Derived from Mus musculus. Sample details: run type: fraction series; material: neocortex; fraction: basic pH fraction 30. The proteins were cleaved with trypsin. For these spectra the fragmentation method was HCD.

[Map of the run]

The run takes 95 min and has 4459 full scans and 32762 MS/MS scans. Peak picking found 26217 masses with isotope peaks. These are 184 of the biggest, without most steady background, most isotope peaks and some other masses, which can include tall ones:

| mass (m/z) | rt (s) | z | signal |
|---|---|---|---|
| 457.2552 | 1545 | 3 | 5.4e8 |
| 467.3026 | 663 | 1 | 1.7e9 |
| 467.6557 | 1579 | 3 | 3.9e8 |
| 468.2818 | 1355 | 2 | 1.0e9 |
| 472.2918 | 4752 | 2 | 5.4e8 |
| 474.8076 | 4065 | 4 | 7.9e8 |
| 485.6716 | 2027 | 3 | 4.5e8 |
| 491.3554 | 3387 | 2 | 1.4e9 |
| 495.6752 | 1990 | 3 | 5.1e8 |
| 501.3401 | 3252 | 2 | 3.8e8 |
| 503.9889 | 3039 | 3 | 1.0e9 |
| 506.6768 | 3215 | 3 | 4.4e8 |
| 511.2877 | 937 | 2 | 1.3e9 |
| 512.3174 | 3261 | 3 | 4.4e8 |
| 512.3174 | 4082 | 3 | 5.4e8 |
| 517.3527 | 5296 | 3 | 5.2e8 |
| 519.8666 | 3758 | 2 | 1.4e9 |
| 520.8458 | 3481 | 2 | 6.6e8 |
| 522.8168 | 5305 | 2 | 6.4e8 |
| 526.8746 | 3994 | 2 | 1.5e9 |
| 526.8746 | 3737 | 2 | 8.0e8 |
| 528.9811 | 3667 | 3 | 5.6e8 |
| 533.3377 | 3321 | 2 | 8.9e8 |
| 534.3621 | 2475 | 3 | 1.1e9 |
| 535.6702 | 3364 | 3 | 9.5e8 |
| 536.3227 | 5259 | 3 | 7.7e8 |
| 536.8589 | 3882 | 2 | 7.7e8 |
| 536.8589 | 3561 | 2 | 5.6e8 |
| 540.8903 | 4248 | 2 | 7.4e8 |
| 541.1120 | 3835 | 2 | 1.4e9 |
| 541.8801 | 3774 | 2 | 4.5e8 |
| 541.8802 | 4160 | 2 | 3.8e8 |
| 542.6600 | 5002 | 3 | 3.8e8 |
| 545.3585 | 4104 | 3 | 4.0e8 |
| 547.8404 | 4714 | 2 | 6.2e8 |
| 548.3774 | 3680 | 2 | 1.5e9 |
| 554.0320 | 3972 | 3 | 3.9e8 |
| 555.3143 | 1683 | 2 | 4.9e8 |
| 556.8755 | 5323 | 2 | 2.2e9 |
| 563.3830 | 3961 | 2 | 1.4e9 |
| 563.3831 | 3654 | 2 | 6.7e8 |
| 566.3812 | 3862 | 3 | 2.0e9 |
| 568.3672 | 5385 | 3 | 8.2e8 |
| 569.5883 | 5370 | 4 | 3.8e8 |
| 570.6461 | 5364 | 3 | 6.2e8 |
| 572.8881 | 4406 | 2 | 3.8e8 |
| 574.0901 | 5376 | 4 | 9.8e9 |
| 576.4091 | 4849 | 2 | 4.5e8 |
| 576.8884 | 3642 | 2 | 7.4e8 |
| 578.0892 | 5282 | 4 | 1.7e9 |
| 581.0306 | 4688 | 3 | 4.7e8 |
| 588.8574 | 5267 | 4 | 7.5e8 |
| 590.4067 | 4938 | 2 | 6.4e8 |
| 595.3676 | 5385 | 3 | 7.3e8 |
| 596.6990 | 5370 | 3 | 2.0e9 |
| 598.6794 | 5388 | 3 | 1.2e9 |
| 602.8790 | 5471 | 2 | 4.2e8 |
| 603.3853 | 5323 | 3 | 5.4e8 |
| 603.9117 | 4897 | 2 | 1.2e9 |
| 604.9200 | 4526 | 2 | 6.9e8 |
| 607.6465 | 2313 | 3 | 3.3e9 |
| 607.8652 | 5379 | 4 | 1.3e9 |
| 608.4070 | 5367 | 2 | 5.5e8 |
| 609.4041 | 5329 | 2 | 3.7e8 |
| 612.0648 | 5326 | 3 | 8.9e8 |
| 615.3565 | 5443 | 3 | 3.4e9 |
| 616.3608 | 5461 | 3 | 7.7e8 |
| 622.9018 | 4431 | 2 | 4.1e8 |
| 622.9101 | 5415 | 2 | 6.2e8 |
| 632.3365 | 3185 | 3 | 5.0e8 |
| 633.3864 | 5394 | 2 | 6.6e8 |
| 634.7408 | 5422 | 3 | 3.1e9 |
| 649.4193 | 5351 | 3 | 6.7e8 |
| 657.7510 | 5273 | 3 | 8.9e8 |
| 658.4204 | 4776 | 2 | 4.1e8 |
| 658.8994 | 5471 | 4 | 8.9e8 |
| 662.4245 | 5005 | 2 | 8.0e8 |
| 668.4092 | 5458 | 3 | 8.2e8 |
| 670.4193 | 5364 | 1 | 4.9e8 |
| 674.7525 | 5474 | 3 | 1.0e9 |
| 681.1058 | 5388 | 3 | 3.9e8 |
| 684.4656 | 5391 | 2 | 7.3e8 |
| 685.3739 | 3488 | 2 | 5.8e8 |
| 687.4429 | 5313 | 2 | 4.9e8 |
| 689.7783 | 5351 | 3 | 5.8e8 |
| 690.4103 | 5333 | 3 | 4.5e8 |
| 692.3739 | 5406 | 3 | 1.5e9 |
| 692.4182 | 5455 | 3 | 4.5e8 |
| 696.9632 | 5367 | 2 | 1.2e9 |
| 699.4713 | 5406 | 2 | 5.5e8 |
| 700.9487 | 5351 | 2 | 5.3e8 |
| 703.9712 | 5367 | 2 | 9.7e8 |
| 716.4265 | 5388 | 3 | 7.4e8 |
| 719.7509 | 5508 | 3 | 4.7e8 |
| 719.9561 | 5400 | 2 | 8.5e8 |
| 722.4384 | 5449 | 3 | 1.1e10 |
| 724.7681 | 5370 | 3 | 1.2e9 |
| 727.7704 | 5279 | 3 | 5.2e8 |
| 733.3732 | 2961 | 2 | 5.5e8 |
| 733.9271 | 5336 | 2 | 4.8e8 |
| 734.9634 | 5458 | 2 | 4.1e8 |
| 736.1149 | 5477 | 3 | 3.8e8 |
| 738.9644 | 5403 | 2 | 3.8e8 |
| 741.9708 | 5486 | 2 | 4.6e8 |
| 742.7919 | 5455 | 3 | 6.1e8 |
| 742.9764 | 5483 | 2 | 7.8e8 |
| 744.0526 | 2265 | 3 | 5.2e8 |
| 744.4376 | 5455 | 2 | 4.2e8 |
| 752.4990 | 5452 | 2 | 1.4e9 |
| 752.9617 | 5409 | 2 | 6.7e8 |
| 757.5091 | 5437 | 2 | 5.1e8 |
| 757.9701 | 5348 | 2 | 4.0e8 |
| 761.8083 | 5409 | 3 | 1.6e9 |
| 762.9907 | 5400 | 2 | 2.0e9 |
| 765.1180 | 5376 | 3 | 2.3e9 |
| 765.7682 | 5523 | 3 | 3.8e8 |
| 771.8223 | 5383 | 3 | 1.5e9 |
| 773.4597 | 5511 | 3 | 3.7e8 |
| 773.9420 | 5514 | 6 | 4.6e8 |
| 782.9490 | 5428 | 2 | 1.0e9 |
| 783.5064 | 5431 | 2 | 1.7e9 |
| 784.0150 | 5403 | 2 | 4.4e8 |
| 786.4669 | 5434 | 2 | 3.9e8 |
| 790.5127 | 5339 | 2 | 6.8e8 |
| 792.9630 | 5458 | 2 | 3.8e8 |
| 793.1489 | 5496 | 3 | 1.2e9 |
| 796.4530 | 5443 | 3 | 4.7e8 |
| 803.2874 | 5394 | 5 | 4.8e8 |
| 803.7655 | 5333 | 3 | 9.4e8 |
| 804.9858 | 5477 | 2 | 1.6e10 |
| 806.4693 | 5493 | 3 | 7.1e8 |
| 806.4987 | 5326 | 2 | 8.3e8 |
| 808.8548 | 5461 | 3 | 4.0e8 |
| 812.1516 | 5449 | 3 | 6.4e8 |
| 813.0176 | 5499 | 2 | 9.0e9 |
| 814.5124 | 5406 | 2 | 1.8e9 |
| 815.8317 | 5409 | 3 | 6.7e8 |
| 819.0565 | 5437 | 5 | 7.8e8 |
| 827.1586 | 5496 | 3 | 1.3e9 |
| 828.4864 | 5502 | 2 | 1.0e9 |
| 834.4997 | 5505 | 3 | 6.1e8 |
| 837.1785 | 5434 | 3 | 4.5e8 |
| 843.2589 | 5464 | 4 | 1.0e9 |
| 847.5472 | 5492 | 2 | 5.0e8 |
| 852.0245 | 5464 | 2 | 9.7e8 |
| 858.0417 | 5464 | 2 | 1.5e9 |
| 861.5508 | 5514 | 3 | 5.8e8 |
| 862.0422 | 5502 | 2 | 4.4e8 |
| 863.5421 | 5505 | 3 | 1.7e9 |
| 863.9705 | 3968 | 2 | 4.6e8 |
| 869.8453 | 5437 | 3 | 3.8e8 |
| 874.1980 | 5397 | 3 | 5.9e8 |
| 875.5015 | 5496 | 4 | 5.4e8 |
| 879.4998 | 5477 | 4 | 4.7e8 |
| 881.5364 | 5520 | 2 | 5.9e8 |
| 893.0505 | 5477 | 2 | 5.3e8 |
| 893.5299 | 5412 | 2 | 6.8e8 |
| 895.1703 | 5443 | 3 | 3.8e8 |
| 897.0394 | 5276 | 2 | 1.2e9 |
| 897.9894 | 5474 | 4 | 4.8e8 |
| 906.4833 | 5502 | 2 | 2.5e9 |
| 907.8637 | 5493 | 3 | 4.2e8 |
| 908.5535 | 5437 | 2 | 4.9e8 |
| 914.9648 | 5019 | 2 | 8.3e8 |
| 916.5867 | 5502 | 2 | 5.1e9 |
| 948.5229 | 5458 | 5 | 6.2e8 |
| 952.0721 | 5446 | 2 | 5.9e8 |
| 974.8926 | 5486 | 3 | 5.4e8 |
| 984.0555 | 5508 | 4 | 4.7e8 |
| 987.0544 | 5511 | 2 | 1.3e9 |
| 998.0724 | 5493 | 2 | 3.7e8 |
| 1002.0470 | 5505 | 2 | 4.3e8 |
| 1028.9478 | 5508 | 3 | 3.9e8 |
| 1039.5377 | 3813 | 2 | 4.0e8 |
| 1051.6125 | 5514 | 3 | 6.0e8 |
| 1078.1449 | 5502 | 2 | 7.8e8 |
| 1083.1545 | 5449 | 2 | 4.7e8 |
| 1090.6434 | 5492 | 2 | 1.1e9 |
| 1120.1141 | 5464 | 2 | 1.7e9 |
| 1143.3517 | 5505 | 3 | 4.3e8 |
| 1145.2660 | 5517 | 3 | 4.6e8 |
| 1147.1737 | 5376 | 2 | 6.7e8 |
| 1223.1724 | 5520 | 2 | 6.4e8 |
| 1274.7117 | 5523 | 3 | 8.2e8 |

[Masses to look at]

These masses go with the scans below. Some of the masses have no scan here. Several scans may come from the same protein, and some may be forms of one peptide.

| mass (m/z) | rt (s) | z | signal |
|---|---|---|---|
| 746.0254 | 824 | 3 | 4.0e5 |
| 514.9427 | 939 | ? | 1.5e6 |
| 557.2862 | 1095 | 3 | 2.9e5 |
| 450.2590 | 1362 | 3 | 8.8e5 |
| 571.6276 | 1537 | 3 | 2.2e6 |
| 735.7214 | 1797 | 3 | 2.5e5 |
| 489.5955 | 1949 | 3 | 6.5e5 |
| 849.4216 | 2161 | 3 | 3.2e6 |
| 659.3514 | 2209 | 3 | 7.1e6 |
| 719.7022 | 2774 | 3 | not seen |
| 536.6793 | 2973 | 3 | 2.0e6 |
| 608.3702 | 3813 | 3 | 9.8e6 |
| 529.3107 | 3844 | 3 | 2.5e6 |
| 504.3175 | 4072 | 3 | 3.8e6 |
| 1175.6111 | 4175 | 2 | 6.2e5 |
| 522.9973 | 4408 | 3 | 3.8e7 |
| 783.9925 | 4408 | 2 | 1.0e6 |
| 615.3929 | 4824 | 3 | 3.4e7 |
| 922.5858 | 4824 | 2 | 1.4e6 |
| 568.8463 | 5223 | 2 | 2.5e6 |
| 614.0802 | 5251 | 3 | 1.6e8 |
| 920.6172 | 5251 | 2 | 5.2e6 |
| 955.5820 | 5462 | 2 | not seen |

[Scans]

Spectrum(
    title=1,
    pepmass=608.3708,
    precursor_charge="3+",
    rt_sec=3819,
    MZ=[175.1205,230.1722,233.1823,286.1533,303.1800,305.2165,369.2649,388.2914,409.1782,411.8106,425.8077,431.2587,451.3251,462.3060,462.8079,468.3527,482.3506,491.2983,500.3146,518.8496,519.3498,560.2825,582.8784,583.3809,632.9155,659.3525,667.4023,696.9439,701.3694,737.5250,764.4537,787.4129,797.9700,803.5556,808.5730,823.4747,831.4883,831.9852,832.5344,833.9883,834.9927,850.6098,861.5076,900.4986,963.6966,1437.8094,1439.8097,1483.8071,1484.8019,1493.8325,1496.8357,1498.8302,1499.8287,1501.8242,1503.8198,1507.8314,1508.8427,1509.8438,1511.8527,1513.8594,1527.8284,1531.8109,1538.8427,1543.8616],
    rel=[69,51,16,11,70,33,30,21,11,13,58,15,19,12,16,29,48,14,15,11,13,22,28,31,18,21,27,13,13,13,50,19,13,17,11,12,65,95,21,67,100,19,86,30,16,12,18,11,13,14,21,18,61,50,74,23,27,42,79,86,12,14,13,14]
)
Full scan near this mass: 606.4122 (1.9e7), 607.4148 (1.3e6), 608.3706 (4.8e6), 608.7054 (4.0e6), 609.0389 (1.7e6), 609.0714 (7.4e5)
Fragment annotation:
175.1205: y1
303.1800: y2
560.2825: y4
659.3525: y5
787.4129: y6
900.4986: y7
491.2983: b1
462.3060: b2 2+
518.8496: b3 2+
582.8784: b4 2+
286.1533: y2-NH3
305.2165: cleaved tag
519.3498: b3 2+ isotope
583.3809: b4 2+ isotope
Ranked matches:
- (+304.21)-WK(+304.21)LQVQEQR [0.99]
Probable co-eluting peptide: (+304.21)-K(+304.21)LLPPSEK(+304.21)/3 at m/z 608.74, with y1 451.3251, y3 667.4023, y4 764.4537, b2 850.6098, y5 861.5076, b3 963.6966

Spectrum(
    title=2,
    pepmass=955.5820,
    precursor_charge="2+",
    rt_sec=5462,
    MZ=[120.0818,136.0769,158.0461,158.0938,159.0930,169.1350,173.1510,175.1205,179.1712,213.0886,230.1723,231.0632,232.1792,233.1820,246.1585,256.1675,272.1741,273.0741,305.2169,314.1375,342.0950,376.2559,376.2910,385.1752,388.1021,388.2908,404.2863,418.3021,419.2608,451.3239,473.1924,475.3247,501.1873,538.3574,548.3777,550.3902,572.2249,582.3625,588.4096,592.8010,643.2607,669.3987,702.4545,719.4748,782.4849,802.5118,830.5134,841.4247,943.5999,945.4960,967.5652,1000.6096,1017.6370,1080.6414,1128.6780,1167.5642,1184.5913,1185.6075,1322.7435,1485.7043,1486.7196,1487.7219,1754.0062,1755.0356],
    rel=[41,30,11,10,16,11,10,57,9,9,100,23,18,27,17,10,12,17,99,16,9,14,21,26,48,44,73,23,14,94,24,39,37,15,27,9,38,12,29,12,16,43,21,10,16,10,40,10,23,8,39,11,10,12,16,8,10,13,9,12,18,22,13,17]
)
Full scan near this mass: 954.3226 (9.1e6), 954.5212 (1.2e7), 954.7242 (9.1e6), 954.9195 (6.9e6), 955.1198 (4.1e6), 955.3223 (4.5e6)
Fragment annotation:
451.3239: y1
582.3625: y2
669.3987: y3
782.4849: y4
967.5652: y6
1080.6414: y7
1322.7435: y9
404.2863: b1
475.3247: b2
588.4096: b3
702.4545: b4
830.5134: b5
943.5999: b6
1000.6096: b7
1128.6780: b8
376.2910: a1
305.2169: cleaved tag
Ranked matches:
- (+304.21)-VALNQIGQISMK(+304.21) [0.99]

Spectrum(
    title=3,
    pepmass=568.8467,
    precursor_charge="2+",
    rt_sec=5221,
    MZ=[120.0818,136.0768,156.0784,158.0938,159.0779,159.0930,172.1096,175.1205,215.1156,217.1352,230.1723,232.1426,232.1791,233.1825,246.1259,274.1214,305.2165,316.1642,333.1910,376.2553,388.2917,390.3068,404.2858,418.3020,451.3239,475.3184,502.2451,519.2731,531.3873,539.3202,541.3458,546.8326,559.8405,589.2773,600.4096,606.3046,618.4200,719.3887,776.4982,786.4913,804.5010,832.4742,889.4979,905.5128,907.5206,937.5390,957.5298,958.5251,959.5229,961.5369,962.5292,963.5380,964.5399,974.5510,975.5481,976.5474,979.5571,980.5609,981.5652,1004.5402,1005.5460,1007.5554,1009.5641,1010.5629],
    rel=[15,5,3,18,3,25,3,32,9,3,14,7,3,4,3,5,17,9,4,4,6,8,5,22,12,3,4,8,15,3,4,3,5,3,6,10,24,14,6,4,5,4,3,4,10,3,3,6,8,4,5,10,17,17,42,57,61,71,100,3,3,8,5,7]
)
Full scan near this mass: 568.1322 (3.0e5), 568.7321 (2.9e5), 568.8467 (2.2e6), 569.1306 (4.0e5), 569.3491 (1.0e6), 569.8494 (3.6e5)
Fragment annotation:
175.1205: y1
232.1426: y2
333.1910: y3
519.2731: y4
606.3046: y5
719.3887: y6
418.3020: b1
531.3873: b2
618.4200: b3
804.5010: b4
158.0938: y1-NH3
215.1156: y2-NH3
316.1642: y3-NH3
502.2451: y4-NH3
589.2773: y5-NH3
600.4096: b3-H2O
786.4913: b4-H2O
390.3068: a1
559.8405: parent-H2O 2+
159.0930: imm W
305.2165: cleaved tag
Ranked matches:
- (+304.21)-LISWTGR [0.99]

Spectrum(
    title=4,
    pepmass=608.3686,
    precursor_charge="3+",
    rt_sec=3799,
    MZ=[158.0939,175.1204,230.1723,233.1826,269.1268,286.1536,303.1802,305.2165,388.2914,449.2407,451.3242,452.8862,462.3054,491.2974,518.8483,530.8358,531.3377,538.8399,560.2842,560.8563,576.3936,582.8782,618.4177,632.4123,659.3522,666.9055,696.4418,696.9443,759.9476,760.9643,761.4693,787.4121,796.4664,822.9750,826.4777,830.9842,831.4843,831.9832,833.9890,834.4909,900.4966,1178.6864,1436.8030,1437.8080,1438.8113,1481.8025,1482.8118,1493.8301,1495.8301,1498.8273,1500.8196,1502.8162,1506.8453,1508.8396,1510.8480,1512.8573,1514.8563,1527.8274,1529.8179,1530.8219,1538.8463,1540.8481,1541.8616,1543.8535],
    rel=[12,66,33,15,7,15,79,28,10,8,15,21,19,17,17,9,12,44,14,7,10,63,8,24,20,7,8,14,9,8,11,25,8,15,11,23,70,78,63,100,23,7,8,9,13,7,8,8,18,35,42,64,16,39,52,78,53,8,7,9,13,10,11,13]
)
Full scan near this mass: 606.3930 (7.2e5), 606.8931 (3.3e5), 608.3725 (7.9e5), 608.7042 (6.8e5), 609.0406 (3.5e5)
The same precursor as scan 1 and at about the same time. The peaks in common include scan 1's b3 2+, b4 2+, y1, y2, y4, y5, y6 and y7.
Fragment annotation:
175.1204: y1
303.1802: y2
560.2842: y4
659.3522: y5
787.4121: y6
900.4966: y7
666.9055: y8 2+
491.2974: b1
462.3054: b2 2+
518.8483: b3 2+
582.8782: b4 2+
632.4123: b5 2+
696.4418: b6 2+
760.9643: b7 2+
158.0939: y1-NH3
286.1536: y2-NH3
305.2165: cleaved tag
761.4693: b7 2+ isotope
Ranked matches:
- (+304.21)-WK(+304.21)LQVQEQR [0.99]

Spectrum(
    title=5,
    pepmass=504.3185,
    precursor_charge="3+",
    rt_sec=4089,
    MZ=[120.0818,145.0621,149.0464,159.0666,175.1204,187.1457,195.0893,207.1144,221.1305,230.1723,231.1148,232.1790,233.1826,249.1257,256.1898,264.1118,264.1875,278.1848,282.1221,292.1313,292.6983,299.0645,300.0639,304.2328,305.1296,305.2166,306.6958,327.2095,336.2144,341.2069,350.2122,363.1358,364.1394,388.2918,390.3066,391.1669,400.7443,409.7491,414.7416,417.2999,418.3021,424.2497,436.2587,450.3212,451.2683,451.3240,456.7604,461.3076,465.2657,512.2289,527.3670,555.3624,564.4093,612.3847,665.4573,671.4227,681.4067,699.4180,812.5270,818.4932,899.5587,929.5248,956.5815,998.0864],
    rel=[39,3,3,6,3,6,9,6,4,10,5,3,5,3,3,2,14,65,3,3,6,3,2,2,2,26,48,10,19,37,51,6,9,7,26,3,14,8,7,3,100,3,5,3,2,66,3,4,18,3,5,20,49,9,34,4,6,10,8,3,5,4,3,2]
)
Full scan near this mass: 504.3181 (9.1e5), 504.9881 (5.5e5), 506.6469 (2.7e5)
Fragment annotation:
451.3240: y1
564.4093: y2
665.4573: y3
812.5270: y4
899.5587: y5
956.5815: y6
418.3021: b1
555.3624: b2
278.1848: b2 2+
612.3847: b3
306.6958: b3 2+
699.4180: b4
350.2122: b4 2+
681.4067: b4-H2O
341.2069: b4-H2O 2+
414.7416: b5-H2O 2+
929.5248: b6-H2O
465.2657: b6-H2O 2+
390.3066: a1
527.3670: a2
671.4227: a4
145.0621: int GS
195.0893: int HG
221.1305: int FT-CO
231.1148: int FT-H2O
249.1257: int FT
264.1118: int HGS-H2O
282.1221: int HGS
292.1313: int GSF
120.0818: imm F
305.2166: cleaved tag
Ranked matches:
- (+304.21)-IHGSFTLK(+304.21) [0.99]

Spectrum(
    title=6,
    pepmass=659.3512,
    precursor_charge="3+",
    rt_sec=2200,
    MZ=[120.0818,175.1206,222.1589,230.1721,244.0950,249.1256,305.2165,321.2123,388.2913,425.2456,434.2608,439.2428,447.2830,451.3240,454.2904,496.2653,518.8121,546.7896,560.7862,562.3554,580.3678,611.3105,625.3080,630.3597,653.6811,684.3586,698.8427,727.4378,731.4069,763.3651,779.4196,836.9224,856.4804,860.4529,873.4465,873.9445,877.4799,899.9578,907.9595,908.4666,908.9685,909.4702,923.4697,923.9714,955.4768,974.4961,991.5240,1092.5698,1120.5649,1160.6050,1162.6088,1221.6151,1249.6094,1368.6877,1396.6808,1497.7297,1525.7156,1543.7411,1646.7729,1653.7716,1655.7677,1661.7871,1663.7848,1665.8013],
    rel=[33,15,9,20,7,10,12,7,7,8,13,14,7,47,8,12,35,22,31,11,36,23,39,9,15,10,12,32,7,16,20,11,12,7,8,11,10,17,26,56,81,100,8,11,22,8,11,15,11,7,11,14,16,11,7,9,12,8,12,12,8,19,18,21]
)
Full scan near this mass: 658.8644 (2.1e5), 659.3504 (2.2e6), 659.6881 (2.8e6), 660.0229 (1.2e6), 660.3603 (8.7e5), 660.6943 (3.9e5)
Fragment annotation:
451.3240: y1
580.3678: y2
727.4378: y3
856.4804: y4
877.4799: b5
439.2428: b5 2+
991.5240: b6
496.2653: b6 2+
1120.5649: b7
560.7862: b7 2+
1249.6094: b8
625.3080: b8 2+
1396.6808: b9
698.8427: b9 2+
1525.7156: b10
763.3651: b10 2+
562.3554: y2-H2O
1497.7297: y10-H2O
630.3597: b3-NH3
731.4069: b4-NH3
860.4529: b5-NH3
974.4961: b6-NH3
1092.5698: a7
1221.6151: a8
1368.6877: a9
653.6811: parent-NH3 3+
120.0818: imm F
305.2165: cleaved tag
Ranked matches:
- (+304.21)-RGETENEEFEK(+304.21) [0.99]

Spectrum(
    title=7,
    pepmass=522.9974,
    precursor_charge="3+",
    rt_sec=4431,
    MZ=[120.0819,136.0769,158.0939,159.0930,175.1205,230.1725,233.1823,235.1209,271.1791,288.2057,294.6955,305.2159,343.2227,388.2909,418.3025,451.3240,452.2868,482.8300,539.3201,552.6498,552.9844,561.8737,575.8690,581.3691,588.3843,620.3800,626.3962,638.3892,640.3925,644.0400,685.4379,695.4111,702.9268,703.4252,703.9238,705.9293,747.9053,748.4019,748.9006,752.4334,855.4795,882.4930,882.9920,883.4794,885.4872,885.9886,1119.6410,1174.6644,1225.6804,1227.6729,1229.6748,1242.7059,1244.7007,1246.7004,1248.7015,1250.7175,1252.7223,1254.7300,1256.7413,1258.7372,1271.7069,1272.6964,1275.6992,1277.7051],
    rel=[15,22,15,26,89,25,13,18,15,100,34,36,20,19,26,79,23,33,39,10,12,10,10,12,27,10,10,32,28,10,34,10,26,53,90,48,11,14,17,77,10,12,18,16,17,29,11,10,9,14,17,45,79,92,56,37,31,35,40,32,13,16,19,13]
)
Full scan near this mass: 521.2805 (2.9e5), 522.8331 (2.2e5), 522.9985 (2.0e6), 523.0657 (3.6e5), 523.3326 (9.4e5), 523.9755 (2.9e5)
Fragment annotation:
175.1205: y1
288.2057: y2
418.3025: b1
482.8300: b3 2+
575.8690: b4 2+
640.3925: b5 2+
158.0939: y1-NH3
271.1791: y2-NH3
159.0930: imm W
305.2159: cleaved tag
Ranked matches:
- (+304.21)-LK(+304.21)NWEIR [0.99]
Probable co-eluting peptide: (+304.21)-FSVNMPHK(+304.21)/3 at m/z 523.31, with y1 451.3240, b2 539.3201, y2 588.3843, b3 638.3892, y3 685.4379, b4 752.4334, b5 883.4794

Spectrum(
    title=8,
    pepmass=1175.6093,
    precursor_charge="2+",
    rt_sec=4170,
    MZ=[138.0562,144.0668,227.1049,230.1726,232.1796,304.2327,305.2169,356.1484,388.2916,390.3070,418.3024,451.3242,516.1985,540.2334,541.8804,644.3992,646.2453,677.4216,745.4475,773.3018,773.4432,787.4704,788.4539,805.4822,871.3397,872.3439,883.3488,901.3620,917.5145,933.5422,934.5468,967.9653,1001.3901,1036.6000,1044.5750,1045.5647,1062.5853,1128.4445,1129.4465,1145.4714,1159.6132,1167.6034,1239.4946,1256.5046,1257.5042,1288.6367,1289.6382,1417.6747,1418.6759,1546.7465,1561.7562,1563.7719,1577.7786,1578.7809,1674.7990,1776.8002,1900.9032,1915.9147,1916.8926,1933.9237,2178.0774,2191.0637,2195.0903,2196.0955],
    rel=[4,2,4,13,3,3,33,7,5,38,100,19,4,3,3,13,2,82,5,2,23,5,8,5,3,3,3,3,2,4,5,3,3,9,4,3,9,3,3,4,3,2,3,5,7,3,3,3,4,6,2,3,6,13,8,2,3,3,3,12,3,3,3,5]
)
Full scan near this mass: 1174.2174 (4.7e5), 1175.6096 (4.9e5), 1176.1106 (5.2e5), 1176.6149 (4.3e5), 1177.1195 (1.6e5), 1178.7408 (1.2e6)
Fragment annotation:
451.3242: y1
677.4216: y3
805.4822: y4
933.5422: y5
1062.5853: y6
1577.7786: y11
418.3024: b1
644.3992: b3
773.4432: b4
1288.6367: b9
1417.6747: b10
787.4704: y4-H2O
788.4539: y4-NH3
1044.5750: y6-H2O
1045.5647: y6-NH3
1159.6132: y7-H2O
1289.6382: y8-NH3
390.3070: a1
745.4475: a4
227.1049: int PE
356.1484: int PEE
516.1985: int PSSED
540.2334: int PEEPS
305.2169: cleaved tag
1418.6759: b10 isotope
Ranked matches:
- (+304.21)-LPEEPSSEDEQQPEK(+304.21) [0.99]

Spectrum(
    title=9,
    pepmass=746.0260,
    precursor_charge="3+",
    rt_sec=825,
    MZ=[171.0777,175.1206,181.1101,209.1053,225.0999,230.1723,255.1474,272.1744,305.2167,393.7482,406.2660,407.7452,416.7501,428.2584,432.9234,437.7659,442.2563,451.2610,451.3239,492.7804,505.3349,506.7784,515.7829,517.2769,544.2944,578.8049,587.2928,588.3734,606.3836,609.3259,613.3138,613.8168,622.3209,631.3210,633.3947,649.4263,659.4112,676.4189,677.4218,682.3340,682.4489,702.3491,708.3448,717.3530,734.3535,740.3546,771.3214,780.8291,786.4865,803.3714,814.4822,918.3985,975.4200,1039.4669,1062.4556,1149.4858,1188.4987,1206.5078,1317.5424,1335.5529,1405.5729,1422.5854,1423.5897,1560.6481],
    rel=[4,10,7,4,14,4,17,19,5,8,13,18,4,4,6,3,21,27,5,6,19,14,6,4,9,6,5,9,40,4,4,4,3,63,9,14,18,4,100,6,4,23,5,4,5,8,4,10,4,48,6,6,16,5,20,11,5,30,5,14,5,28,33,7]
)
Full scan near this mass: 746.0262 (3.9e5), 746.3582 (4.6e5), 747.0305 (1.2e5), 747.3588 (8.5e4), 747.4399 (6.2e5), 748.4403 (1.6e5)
Fragment annotation:
175.1206: y1
272.1744: y2
517.2769: y5
631.3210: y7
803.3714: y9
918.3985: y10
975.4200: y11
1062.4556: y12
1149.4858: y13
1206.5078: y14
1335.5529: y15
1422.5854: y16
406.2660: b1
505.3349: b2
606.3836: b3
677.4218: b4
814.4822: b5
407.7452: b5 2+
451.2610: b6 2+
515.7829: b7 2+
544.2944: b8 2+
717.3530: b12 2+
255.1474: y2-NH3
613.3138: y7-H2O
1188.4987: y14-H2O
1317.5424: y15-H2O
771.3214: y17-H2O 2+
588.3734: b3-H2O
659.4112: b4-H2O
442.2563: b6-H2O 2+
506.7784: b7-H2O 2+
578.8049: b9-H2O 2+
622.3209: b10-H2O 2+
708.3448: b12-H2O 2+
649.4263: a4
786.4865: a5
740.3546: parent-NH3 3+
181.1101: int AH-CO
209.1053: int AH
225.0999: int HS
305.2167: cleaved tag
1423.5897: y16 isotope
Ranked matches:
- (+304.21)-TVTAHSEGSSGDGDGGGSTPR [0.99]

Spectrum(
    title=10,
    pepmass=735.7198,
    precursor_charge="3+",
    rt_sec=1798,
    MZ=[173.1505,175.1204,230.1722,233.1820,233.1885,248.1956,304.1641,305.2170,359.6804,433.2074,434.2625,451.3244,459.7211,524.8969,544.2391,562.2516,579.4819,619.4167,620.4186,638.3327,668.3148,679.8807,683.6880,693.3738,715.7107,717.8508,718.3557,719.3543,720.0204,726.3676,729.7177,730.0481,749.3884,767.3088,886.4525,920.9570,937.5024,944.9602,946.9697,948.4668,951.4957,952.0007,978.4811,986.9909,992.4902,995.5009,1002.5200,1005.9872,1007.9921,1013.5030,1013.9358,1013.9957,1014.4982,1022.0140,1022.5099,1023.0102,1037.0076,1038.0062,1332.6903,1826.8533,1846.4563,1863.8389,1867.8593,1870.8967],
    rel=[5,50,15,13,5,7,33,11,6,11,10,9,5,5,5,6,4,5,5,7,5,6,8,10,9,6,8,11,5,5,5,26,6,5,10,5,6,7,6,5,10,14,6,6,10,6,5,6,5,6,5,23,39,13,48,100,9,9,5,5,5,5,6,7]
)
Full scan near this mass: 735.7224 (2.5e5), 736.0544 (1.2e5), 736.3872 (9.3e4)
Fragment annotation:
175.1204: y1
304.1641: y2
433.2074: y3
562.2516: y4
718.3557: y5
359.6804: y5 2+
459.7211: y7 2+
886.4525: y11 2+
434.2625: b1
726.3676: b3
679.8807: b6 2+
951.4957: b10 2+
544.2391: y4-H2O
729.7177: parent-H2O 3+
730.0481: parent-NH3 3+
305.2170: cleaved tag
952.0007: b10 2+ isotope
Ranked matches:
- (+304.21)-EYEK(+304.21)EAEREEER [0.99]

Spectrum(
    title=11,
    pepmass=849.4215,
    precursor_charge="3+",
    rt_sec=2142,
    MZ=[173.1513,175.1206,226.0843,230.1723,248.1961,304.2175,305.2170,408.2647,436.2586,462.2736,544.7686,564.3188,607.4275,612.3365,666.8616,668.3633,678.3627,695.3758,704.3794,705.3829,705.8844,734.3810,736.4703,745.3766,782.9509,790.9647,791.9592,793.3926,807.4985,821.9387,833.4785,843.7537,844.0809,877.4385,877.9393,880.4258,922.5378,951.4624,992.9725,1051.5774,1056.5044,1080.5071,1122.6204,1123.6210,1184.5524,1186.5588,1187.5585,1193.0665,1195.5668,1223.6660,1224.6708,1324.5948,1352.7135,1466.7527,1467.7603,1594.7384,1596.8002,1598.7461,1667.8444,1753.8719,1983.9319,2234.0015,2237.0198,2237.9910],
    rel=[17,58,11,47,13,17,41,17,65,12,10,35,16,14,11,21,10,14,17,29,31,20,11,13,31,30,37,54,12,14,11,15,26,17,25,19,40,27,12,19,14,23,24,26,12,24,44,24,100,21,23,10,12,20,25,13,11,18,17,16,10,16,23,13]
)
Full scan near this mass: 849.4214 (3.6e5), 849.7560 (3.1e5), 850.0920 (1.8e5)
Fragment annotation:
175.1206: y1
607.4275: y2
304.2175: y2 2+
736.4703: y3
922.5378: y5
1051.5774: y6
1122.6204: y7
1223.6660: y8
612.3365: y8 2+
1352.7135: y9
1466.7527: y10
1753.8719: y13
877.4385: y13 2+
436.2586: b1
564.3188: b2
678.3627: b3
793.3926: b4
880.4258: b5
951.4624: b6
1080.5071: b7
408.2647: a1
843.7537: parent-NH3 3+
305.2170: cleaved tag
844.0809: parent-NH3 3+ isotope
877.9393: y13 2+ isotope
1123.6210: y7 isotope
1224.6708: y8 isotope
1467.7603: y10 isotope
Ranked matches:
- (+304.21)-MQNDSAENETAEGEEK(+304.21)R [0.99]

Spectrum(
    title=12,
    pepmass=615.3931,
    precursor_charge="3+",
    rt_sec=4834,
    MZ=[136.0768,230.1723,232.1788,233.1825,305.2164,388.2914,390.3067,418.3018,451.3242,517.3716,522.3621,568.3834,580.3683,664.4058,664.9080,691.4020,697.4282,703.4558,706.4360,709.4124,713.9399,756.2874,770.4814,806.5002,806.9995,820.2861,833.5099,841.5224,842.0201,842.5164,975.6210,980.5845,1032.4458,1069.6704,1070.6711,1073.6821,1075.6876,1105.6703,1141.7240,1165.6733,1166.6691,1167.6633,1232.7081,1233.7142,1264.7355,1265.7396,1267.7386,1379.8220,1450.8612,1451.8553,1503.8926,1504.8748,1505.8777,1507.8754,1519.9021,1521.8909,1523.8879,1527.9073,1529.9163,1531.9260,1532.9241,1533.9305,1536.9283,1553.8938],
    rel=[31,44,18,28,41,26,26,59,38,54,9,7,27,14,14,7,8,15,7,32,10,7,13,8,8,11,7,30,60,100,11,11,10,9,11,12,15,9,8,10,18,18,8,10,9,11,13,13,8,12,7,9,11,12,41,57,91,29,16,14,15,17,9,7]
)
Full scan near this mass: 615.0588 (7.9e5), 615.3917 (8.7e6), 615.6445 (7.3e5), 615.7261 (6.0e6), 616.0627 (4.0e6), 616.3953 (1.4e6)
Fragment annotation:
451.3242: y1
580.3683: y2
709.4124: y3
1141.7240: y4
664.4058: y5 2+
713.9399: y6 2+
418.3018: b1
517.3716: b2
703.4558: b3
568.3834: b4 2+
697.4282: b6 2+
691.4020: y3-H2O
390.3067: a1
305.2164: cleaved tag
664.9080: y5 2+ isotope
Ranked matches:
- (+304.21)-LVWK(+304.21)EEK(+304.21) [0.99]

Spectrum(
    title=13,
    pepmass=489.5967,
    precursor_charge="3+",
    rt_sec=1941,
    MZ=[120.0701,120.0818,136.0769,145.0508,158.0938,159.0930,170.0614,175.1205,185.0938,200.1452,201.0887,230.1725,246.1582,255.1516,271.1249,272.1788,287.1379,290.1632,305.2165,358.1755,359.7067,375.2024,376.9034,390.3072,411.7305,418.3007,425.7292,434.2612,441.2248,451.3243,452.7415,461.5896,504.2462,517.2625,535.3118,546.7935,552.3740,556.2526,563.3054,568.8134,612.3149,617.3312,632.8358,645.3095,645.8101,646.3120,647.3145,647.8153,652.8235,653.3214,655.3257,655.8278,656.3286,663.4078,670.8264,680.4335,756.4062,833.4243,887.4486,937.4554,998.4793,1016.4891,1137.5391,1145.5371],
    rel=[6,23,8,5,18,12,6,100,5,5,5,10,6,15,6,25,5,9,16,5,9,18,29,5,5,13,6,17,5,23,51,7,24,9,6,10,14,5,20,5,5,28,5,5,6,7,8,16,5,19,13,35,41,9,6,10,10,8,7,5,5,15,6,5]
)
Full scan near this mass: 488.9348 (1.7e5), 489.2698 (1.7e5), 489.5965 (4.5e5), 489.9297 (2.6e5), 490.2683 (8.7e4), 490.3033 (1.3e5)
Fragment annotation:
175.1205: y1
375.2024: y3
504.2462: y4
617.3312: y5
452.7415: y7 2+
517.2625: y8 2+
434.2612: b1
563.3054: b2
425.7292: b4 2+
546.7935: b6 2+
158.0938: y1-NH3
287.1379: y2-NH3
358.1755: y3-NH3
756.4062: y6-NH3
887.4486: y7-NH3
1016.4891: y8-NH3
833.4243: b4-NH3
535.3118: a2
201.0887: int EA
305.2165: cleaved tag
Ranked matches:
- (+304.21)-EEMRLEAER [0.99]

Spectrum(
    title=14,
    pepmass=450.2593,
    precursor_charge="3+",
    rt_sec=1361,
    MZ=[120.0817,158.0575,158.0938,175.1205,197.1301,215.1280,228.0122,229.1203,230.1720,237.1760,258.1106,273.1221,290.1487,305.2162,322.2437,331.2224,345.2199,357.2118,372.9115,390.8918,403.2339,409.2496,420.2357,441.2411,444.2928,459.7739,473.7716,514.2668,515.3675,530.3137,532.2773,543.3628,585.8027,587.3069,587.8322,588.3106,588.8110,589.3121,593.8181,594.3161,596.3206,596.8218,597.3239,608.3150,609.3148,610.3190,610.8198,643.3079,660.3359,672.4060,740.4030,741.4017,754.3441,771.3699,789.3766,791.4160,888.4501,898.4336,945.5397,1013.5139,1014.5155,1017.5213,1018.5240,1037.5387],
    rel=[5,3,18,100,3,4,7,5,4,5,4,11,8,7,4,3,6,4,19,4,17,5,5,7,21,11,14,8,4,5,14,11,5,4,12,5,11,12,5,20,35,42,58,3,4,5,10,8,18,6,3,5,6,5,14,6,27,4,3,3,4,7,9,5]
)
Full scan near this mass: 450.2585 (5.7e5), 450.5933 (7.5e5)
Fragment annotation:
175.1205: y1
290.1487: y2
403.2339: y3
532.2773: y4
660.3359: y5
789.3766: y6
888.4501: y7
345.2199: b3 2+
409.2496: b4 2+
473.7716: b5 2+
530.3137: b6 2+
587.8322: b7 2+
158.0938: y1-NH3
273.1221: y2-NH3
514.2668: y4-H2O
643.3079: y5-NH3
771.3699: y6-H2O
543.3628: b2-NH3
672.4060: b3-NH3
229.1203: int VE
258.1106: int EQ
305.2162: cleaved tag
Ranked matches:
- (+304.21)-RVEQELDR [0.99]

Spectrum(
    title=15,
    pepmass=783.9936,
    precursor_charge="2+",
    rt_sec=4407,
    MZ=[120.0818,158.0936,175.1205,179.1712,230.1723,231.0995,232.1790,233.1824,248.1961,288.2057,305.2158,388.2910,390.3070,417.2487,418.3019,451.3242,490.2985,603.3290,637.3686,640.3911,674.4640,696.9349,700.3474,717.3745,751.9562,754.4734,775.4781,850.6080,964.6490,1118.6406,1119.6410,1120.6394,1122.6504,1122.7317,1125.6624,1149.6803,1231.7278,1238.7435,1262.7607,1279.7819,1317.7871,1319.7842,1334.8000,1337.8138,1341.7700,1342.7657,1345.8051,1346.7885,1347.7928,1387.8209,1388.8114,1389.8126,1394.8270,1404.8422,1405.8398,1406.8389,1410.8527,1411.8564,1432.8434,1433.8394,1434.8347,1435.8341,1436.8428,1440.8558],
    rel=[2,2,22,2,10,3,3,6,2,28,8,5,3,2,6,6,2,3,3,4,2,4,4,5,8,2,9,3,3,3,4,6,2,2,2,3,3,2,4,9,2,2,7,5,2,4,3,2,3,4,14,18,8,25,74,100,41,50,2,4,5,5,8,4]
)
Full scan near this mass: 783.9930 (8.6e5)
The same neutral mass as scan 7, in a different charge state and at about the same time. The peaks in common include that scan's b1, b5 2+, y1 and y2.
Fragment annotation:
175.1205: y1
288.2057: y2
417.2487: y3
603.3290: y4
717.3745: y5
1149.6803: y6
418.3019: b1
850.6080: b2
964.6490: b3
1279.7819: b5
640.3911: b5 2+
696.9349: b6 2+
158.0936: y1-NH3
700.3474: y5-NH3
1262.7607: b5-NH3
390.3070: a1
775.4781: parent-NH3 2+
305.2158: cleaved tag
Ranked matches:
- (+304.21)-LK(+304.21)NWEIR [0.99]

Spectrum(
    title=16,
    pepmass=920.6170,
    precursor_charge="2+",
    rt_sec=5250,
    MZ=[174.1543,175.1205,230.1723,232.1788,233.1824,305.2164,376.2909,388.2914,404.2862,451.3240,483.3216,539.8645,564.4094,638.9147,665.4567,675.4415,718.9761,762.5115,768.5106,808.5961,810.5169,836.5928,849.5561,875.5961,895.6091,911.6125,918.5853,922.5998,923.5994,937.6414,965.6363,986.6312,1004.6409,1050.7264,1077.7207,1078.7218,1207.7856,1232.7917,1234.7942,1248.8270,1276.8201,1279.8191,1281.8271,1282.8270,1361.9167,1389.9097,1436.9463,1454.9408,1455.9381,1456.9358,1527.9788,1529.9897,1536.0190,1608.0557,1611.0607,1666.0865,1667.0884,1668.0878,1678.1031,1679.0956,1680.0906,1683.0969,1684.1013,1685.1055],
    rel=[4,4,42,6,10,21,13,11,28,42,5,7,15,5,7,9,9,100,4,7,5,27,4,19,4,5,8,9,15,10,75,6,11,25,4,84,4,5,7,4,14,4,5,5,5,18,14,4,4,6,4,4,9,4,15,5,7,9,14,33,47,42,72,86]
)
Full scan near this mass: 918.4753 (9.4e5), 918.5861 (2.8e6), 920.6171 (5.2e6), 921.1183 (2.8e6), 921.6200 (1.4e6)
Fragment annotation:
451.3240: y1
564.4094: y2
665.4567: y3
762.5115: y4
875.5961: y5
1004.6409: y6
1436.9463: y7
718.9761: y7 2+
404.2862: b1
836.5928: b2
965.6363: b3
1078.7218: b4
539.8645: b4 2+
1276.8201: b6
638.9147: b6 2+
1389.9097: b7
986.6312: y6-H2O
376.2909: a1
808.5961: a2
937.6414: a3
1050.7264: a4
1248.8270: a6
1361.9167: a7
911.6125: parent-H2O 2+
675.4415: int K(+304.21)EL
305.2164: cleaved tag
Ranked matches:
- (+304.21)-VK(+304.21)ELPTLK(+304.21) [0.99]

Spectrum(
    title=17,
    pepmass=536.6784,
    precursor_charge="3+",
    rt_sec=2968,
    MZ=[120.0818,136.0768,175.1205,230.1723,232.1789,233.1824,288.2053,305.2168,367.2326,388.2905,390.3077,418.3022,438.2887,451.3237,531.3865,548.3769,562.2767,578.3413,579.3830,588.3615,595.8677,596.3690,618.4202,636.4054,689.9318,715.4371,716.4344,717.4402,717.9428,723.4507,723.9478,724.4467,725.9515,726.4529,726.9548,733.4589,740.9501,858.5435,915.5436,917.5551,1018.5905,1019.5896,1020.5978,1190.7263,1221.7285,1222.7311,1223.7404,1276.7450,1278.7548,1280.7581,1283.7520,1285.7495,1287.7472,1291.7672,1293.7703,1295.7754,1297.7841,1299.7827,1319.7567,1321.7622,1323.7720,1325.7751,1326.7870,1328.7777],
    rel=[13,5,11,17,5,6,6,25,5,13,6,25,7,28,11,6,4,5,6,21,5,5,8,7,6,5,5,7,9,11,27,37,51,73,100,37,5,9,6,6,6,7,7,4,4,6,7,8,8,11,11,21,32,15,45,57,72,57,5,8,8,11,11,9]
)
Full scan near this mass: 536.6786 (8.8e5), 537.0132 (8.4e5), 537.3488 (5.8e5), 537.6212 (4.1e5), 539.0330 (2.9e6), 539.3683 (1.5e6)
Fragment annotation:
451.3237: y1
579.3830: y2
636.4054: y3
733.4589: y4
367.2326: y4 2+
1190.7263: y8
595.8677: y8 2+
418.3022: b1
531.3865: b2
618.4202: b3
438.2887: b5 2+
716.4344: y4-NH3
858.5435: b5-NH3
390.3077: a1
305.2168: cleaved tag
596.3690: y8 2+ isotope
Ranked matches:
- (+304.21)-ILSTRPGQK(+304.21) [0.99]

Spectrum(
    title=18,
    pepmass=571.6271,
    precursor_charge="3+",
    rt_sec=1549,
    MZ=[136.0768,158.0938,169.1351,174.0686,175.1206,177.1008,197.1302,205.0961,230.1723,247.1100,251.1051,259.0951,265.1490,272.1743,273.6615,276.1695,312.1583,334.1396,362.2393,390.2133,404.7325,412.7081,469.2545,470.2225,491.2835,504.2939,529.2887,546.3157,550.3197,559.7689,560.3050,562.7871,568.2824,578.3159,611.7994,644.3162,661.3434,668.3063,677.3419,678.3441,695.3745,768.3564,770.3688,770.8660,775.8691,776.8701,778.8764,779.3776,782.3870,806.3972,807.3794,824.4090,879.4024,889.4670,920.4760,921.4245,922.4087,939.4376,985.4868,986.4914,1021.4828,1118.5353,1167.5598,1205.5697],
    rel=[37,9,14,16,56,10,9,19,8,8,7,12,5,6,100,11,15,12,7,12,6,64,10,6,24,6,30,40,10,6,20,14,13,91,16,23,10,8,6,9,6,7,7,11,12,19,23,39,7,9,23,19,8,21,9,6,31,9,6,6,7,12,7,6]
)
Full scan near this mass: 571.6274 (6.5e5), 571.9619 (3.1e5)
Fragment annotation:
175.1206: y1
276.1695: y2
546.3157: y5
273.6615: y5 2+
661.3434: y6
824.4090: y7
412.7081: y7 2+
939.4376: y8
470.2225: y8 2+
568.2824: y10 2+
611.7994: y11 2+
362.2393: b1
491.2835: b2
578.3159: b3
889.4670: b6
1167.5598: b8
158.0938: y1-NH3
529.2887: y5-NH3
265.1490: y5-NH3 2+
644.3162: y6-NH3
806.3972: y7-H2O
807.3794: y7-NH3
921.4245: y8-H2O
922.4087: y8-NH3
1021.4828: y9-NH3
1118.5353: y10-NH3
559.7689: y10-NH3 2+
1205.5697: y11-NH3
560.3050: b3-H2O
550.3197: a3
169.1351: int PV-CO
197.1302: int PV
312.1583: int PVD
136.0768: imm Y
Ranked matches:
- (+304.21)-GESPVDYDGGRTR [0.99]

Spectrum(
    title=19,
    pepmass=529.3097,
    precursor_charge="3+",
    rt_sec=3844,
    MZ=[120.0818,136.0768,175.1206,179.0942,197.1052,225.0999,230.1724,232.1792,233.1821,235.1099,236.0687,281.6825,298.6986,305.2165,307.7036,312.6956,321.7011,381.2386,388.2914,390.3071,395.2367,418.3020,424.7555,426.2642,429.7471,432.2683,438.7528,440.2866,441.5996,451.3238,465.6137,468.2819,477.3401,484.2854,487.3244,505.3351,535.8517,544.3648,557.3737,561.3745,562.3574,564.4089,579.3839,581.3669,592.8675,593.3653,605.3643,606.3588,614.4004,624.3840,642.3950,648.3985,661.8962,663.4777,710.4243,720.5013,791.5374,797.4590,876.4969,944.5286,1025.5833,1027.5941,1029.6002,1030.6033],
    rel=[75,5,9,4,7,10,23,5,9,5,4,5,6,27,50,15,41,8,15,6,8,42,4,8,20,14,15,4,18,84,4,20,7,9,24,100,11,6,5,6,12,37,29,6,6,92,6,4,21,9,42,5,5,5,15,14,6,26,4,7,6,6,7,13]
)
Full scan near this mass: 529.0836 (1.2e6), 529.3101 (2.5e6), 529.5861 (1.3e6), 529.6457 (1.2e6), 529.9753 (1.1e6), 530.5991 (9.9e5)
Fragment annotation:
451.3238: y1
579.3839: y2
710.4243: y3
797.4590: y4
944.5286: y5
418.3020: b1
505.3351: b2
642.3950: b3
321.7011: b3 2+
395.2367: b4 2+
876.4969: b5
438.7528: b5 2+
561.3745: y2-H2O
562.3574: y2-NH3
281.6825: y2-NH3 2+
487.3244: b2-H2O
624.3840: b3-H2O
312.6956: b3-H2O 2+
429.7471: b5-H2O 2+
390.3071: a1
477.3401: a2
614.4004: a3
197.1052: int SH-CO
225.0999: int SH
235.1099: int FS
120.0818: imm F
305.2165: cleaved tag
Ranked matches:
- (+304.21)-LSHFSMQK(+304.21) [0.99]

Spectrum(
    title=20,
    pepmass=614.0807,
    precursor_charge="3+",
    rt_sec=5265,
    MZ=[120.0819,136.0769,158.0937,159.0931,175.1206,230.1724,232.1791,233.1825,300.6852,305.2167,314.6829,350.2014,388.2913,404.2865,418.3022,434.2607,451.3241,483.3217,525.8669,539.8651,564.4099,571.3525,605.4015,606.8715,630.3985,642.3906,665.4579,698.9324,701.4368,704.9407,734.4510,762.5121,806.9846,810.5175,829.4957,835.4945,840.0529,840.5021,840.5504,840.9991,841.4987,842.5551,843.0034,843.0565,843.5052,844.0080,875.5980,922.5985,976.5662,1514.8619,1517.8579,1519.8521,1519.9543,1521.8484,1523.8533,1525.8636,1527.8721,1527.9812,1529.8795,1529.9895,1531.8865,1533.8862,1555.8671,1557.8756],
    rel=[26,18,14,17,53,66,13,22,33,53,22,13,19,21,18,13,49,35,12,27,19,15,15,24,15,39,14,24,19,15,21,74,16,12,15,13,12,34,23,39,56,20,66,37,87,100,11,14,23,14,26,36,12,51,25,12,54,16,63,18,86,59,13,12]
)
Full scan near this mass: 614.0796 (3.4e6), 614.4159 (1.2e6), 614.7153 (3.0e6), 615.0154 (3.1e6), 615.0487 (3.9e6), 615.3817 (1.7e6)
Same neutral mass as scan 16, at another charge and at about the same time. Shared peaks include scan 16's b1, b4 2+, y1, y2, y3, y4 and y5.
Fragment annotation:
451.3241: y1
564.4099: y2
665.4579: y3
762.5121: y4
875.5980: y5
404.2865: b1
483.3217: b3 2+
539.8651: b4 2+
630.3985: b6-NH3 2+
305.2167: cleaved tag
Ranked matches:
- (+304.21)-VK(+304.21)ELPTLK(+304.21) [0.90]

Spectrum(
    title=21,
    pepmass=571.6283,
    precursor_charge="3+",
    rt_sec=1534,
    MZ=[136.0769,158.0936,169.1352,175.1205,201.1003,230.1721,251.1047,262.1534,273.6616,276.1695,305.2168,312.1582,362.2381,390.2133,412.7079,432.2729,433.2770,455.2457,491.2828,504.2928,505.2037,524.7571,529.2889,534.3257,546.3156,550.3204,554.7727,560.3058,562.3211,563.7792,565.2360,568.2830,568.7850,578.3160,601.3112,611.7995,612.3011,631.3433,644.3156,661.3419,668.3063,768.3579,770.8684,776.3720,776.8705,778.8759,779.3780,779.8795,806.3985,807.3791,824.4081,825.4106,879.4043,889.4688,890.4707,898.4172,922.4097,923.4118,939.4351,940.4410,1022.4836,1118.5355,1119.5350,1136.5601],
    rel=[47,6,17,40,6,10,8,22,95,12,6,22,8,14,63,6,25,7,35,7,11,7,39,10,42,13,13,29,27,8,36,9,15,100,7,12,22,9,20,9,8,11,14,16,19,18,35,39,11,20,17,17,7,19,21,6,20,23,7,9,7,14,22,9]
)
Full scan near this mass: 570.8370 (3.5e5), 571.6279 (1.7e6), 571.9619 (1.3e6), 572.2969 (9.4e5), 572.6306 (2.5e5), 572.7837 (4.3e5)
The same precursor as scan 18 and at about the same time. Recurring here: that scan's y5, y5 2+, y6, y7, y7 2+, y8, y10 2+ and y11 2+.
Fragment annotation:
175.1205: y1
276.1695: y2
432.2729: y3
546.3156: y5
273.6616: y5 2+
661.3419: y6
824.4081: y7
412.7079: y7 2+
939.4351: y8
568.2830: y10 2+
611.7995: y11 2+
362.2381: b1
491.2828: b2
578.3160: b3
889.4688: b6
158.0936: y1-NH3
529.2889: y5-NH3
644.3156: y6-NH3
806.3985: y7-H2O
807.3791: y7-NH3
922.4097: y8-NH3
1118.5355: y10-NH3
560.3058: b3-H2O
550.3204: a3
312.1582: int PVD
136.0769: imm Y
305.2168: cleaved tag
825.4106: y7 isotope
890.4707: b6 isotope
923.4118: y8-NH3 isotope
Ranked matches:
- (+304.21)-GESPVDYDGGRTR [0.99]

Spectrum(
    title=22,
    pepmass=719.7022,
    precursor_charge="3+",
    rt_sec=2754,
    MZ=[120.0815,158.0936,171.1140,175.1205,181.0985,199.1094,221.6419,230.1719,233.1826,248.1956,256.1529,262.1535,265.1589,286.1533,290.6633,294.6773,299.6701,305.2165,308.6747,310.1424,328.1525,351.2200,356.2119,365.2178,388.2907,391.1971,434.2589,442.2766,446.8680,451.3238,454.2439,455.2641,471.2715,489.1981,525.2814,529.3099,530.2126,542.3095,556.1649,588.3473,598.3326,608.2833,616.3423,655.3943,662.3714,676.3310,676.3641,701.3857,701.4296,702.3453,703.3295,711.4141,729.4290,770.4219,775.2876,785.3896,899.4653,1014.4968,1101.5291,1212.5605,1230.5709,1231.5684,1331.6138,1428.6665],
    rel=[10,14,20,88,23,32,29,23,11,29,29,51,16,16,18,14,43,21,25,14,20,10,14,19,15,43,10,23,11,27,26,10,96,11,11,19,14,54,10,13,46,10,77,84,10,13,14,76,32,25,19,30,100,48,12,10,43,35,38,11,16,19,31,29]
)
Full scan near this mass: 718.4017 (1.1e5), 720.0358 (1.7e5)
Fragment annotation:
175.1205: y1
471.2715: y4
542.3095: y5
655.3943: y6
770.4219: y7
899.4653: y8
1014.4968: y9
1101.5291: y10
1230.5709: y11
1331.6138: y12
1428.6665: y13
442.2766: b1
221.6419: b1 2+
529.3099: b2
265.1589: b2 2+
616.3423: b3
308.6747: b3 2+
729.4290: b4
365.2178: b4 2+
158.0936: y1-NH3
286.1533: y2-NH3
454.2439: y4-NH3
525.2814: y5-NH3
1212.5605: y11-H2O
256.1529: b2-H2O 2+
598.3326: b3-H2O
299.6701: b3-H2O 2+
711.4141: b4-H2O
356.2119: b4-H2O 2+
455.2641: b6-H2O 2+
588.3473: a3
701.4296: a4
171.1140: int PT-CO
181.0985: int PT-H2O
199.1094: int PT
310.1424: int PTE-H2O
328.1525: int PTE
530.2126: int PTESD
305.2165: cleaved tag
1231.5684: y11 isotope
Ranked matches:
- (+304.21)-HSSLPTESDEDIAPAQR [0.99]

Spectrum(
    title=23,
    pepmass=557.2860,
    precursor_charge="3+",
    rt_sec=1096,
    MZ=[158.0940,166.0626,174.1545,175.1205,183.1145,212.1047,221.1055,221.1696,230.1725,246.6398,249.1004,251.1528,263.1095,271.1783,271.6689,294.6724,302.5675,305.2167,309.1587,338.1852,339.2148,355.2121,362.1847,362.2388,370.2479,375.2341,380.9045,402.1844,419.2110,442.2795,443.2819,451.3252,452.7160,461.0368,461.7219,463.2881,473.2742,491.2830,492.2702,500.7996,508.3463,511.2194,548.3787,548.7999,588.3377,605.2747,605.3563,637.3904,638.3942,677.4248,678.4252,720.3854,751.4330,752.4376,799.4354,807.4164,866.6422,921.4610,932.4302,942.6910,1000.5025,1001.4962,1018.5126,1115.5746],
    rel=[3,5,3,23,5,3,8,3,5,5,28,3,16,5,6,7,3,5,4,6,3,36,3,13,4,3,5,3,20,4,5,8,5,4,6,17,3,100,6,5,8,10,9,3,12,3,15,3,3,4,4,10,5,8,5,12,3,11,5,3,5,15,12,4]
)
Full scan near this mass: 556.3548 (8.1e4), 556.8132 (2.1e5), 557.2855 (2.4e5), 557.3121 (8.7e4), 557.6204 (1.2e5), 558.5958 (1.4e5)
Fragment annotation:
175.1205: y1
419.2110: y3
362.2388: b1
491.2830: b2
588.3377: b3
799.4354: b5
1001.4962: b7
158.0940: y1-NH3
355.2121: y3-CH4SO
402.1844: y3-NH3
492.2702: y4-CH4SO
605.3563: y5-CH4SO
720.3854: y6-CH4SO
807.4164: y7-CH4SO
921.4610: y8-CH4SO
1018.5126: y9-CH4SO
1115.5746: y10-CH4SO
473.2742: b2-H2O
463.2881: a2
309.1587: int PPN
511.2194: int PPNSD
305.2167: cleaved tag
Ranked matches:
- (+304.21)-GEPPNSDLHPM(+15.99)R [0.98]

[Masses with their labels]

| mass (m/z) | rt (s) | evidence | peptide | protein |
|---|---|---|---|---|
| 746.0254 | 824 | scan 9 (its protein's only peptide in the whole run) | (+304.21)-TVTAHSEGSSGDGDGGGSTPR | Tbc1d30 (rests on one peptide) |
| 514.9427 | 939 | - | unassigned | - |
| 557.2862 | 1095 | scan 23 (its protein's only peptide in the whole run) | (+304.21)-GEPPNSDLHPM(+15.99)R | Stk25 (rests on one peptide) |
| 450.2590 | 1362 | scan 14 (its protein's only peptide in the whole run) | (+304.21)-RVEQELDR | Renbp (rests on one peptide) |
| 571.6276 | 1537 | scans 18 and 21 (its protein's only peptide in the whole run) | (+304.21)-GESPVDYDGGRTR | Pdia6 (rests on one peptide) |
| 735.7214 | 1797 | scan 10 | (+304.21)-EYEK(+304.21)EAEREEER | Rbm25 |
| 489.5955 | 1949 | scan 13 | (+304.21)-EEMRLEAER | Cald1 |
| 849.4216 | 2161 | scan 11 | (+304.21)-MQNDSAENETAEGEEK(+304.21)R | Cald1 |
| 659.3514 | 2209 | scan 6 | (+304.21)-RGETENEEFEK(+304.21) | Cald1 |
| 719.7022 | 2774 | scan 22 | (+304.21)-HSSLPTESDEDIAPAQR | Ap3d1 |
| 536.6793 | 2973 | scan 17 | (+304.21)-ILSTRPGQK(+304.21) | Bltp1 |
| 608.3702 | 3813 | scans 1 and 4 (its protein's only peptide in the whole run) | (+304.21)-WK(+304.21)LQVQEQR | Tmem9b (or a close relative) (rests on one peptide) |
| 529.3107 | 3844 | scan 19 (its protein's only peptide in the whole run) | (+304.21)-LSHFSMQK(+304.21) | Lrrc49 (rests on one peptide) |
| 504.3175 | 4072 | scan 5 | (+304.21)-IHGSFTLK(+304.21) | Bltp1 |
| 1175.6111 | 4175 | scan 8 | (+304.21)-LPEEPSSEDEQQPEK(+304.21) | Itsn1 |
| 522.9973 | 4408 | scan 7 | (+304.21)-LK(+304.21)NWEIR | Rbm25 |
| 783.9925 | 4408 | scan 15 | (+304.21)-LK(+304.21)NWEIR | Rbm25 |
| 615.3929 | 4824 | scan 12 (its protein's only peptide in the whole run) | (+304.21)-LVWK(+304.21)EEK(+304.21) | Lzts1 (rests on one peptide) |
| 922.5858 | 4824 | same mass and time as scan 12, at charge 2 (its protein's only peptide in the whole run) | (+304.21)-LVWK(+304.21)EEK(+304.21) | Lzts1 (rests on one peptide) |
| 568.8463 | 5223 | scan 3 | (+304.21)-LISWTGR | Bltp1 |
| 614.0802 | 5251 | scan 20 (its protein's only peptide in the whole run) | (+304.21)-VK(+304.21)ELPTLK(+304.21) | Pip4k2c (rests on one peptide) |
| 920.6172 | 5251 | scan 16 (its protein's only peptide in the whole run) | (+304.21)-VK(+304.21)ELPTLK(+304.21) | Pip4k2c (rests on one peptide) |
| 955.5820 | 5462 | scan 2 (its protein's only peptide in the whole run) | (+304.21)-VALNQIGQISMK(+304.21) | Mrrf (rests on one peptide) |

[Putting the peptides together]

- Scans 3, 5 and 17: 3 peptides of Bridge-like lipid transfer protein family member 1 (Bltp1, A2AAE1). These scans cover residues 2804-2811, 4885-4893 and 4935-4941 of its 5005 residues.
- Scans 6, 11 and 13: 3 peptides of Caldesmon 1 (Cald1, E9QA15). These scans cover residues 16-24, 137-153 and 519-529 of its 768 residues.
- Scans 7, 10 and 15: 2 peptides of RNA-binding protein 25 (Rbm25, B2RY56). These scans cover residues 456-462 and 469-480 of its 838 residues.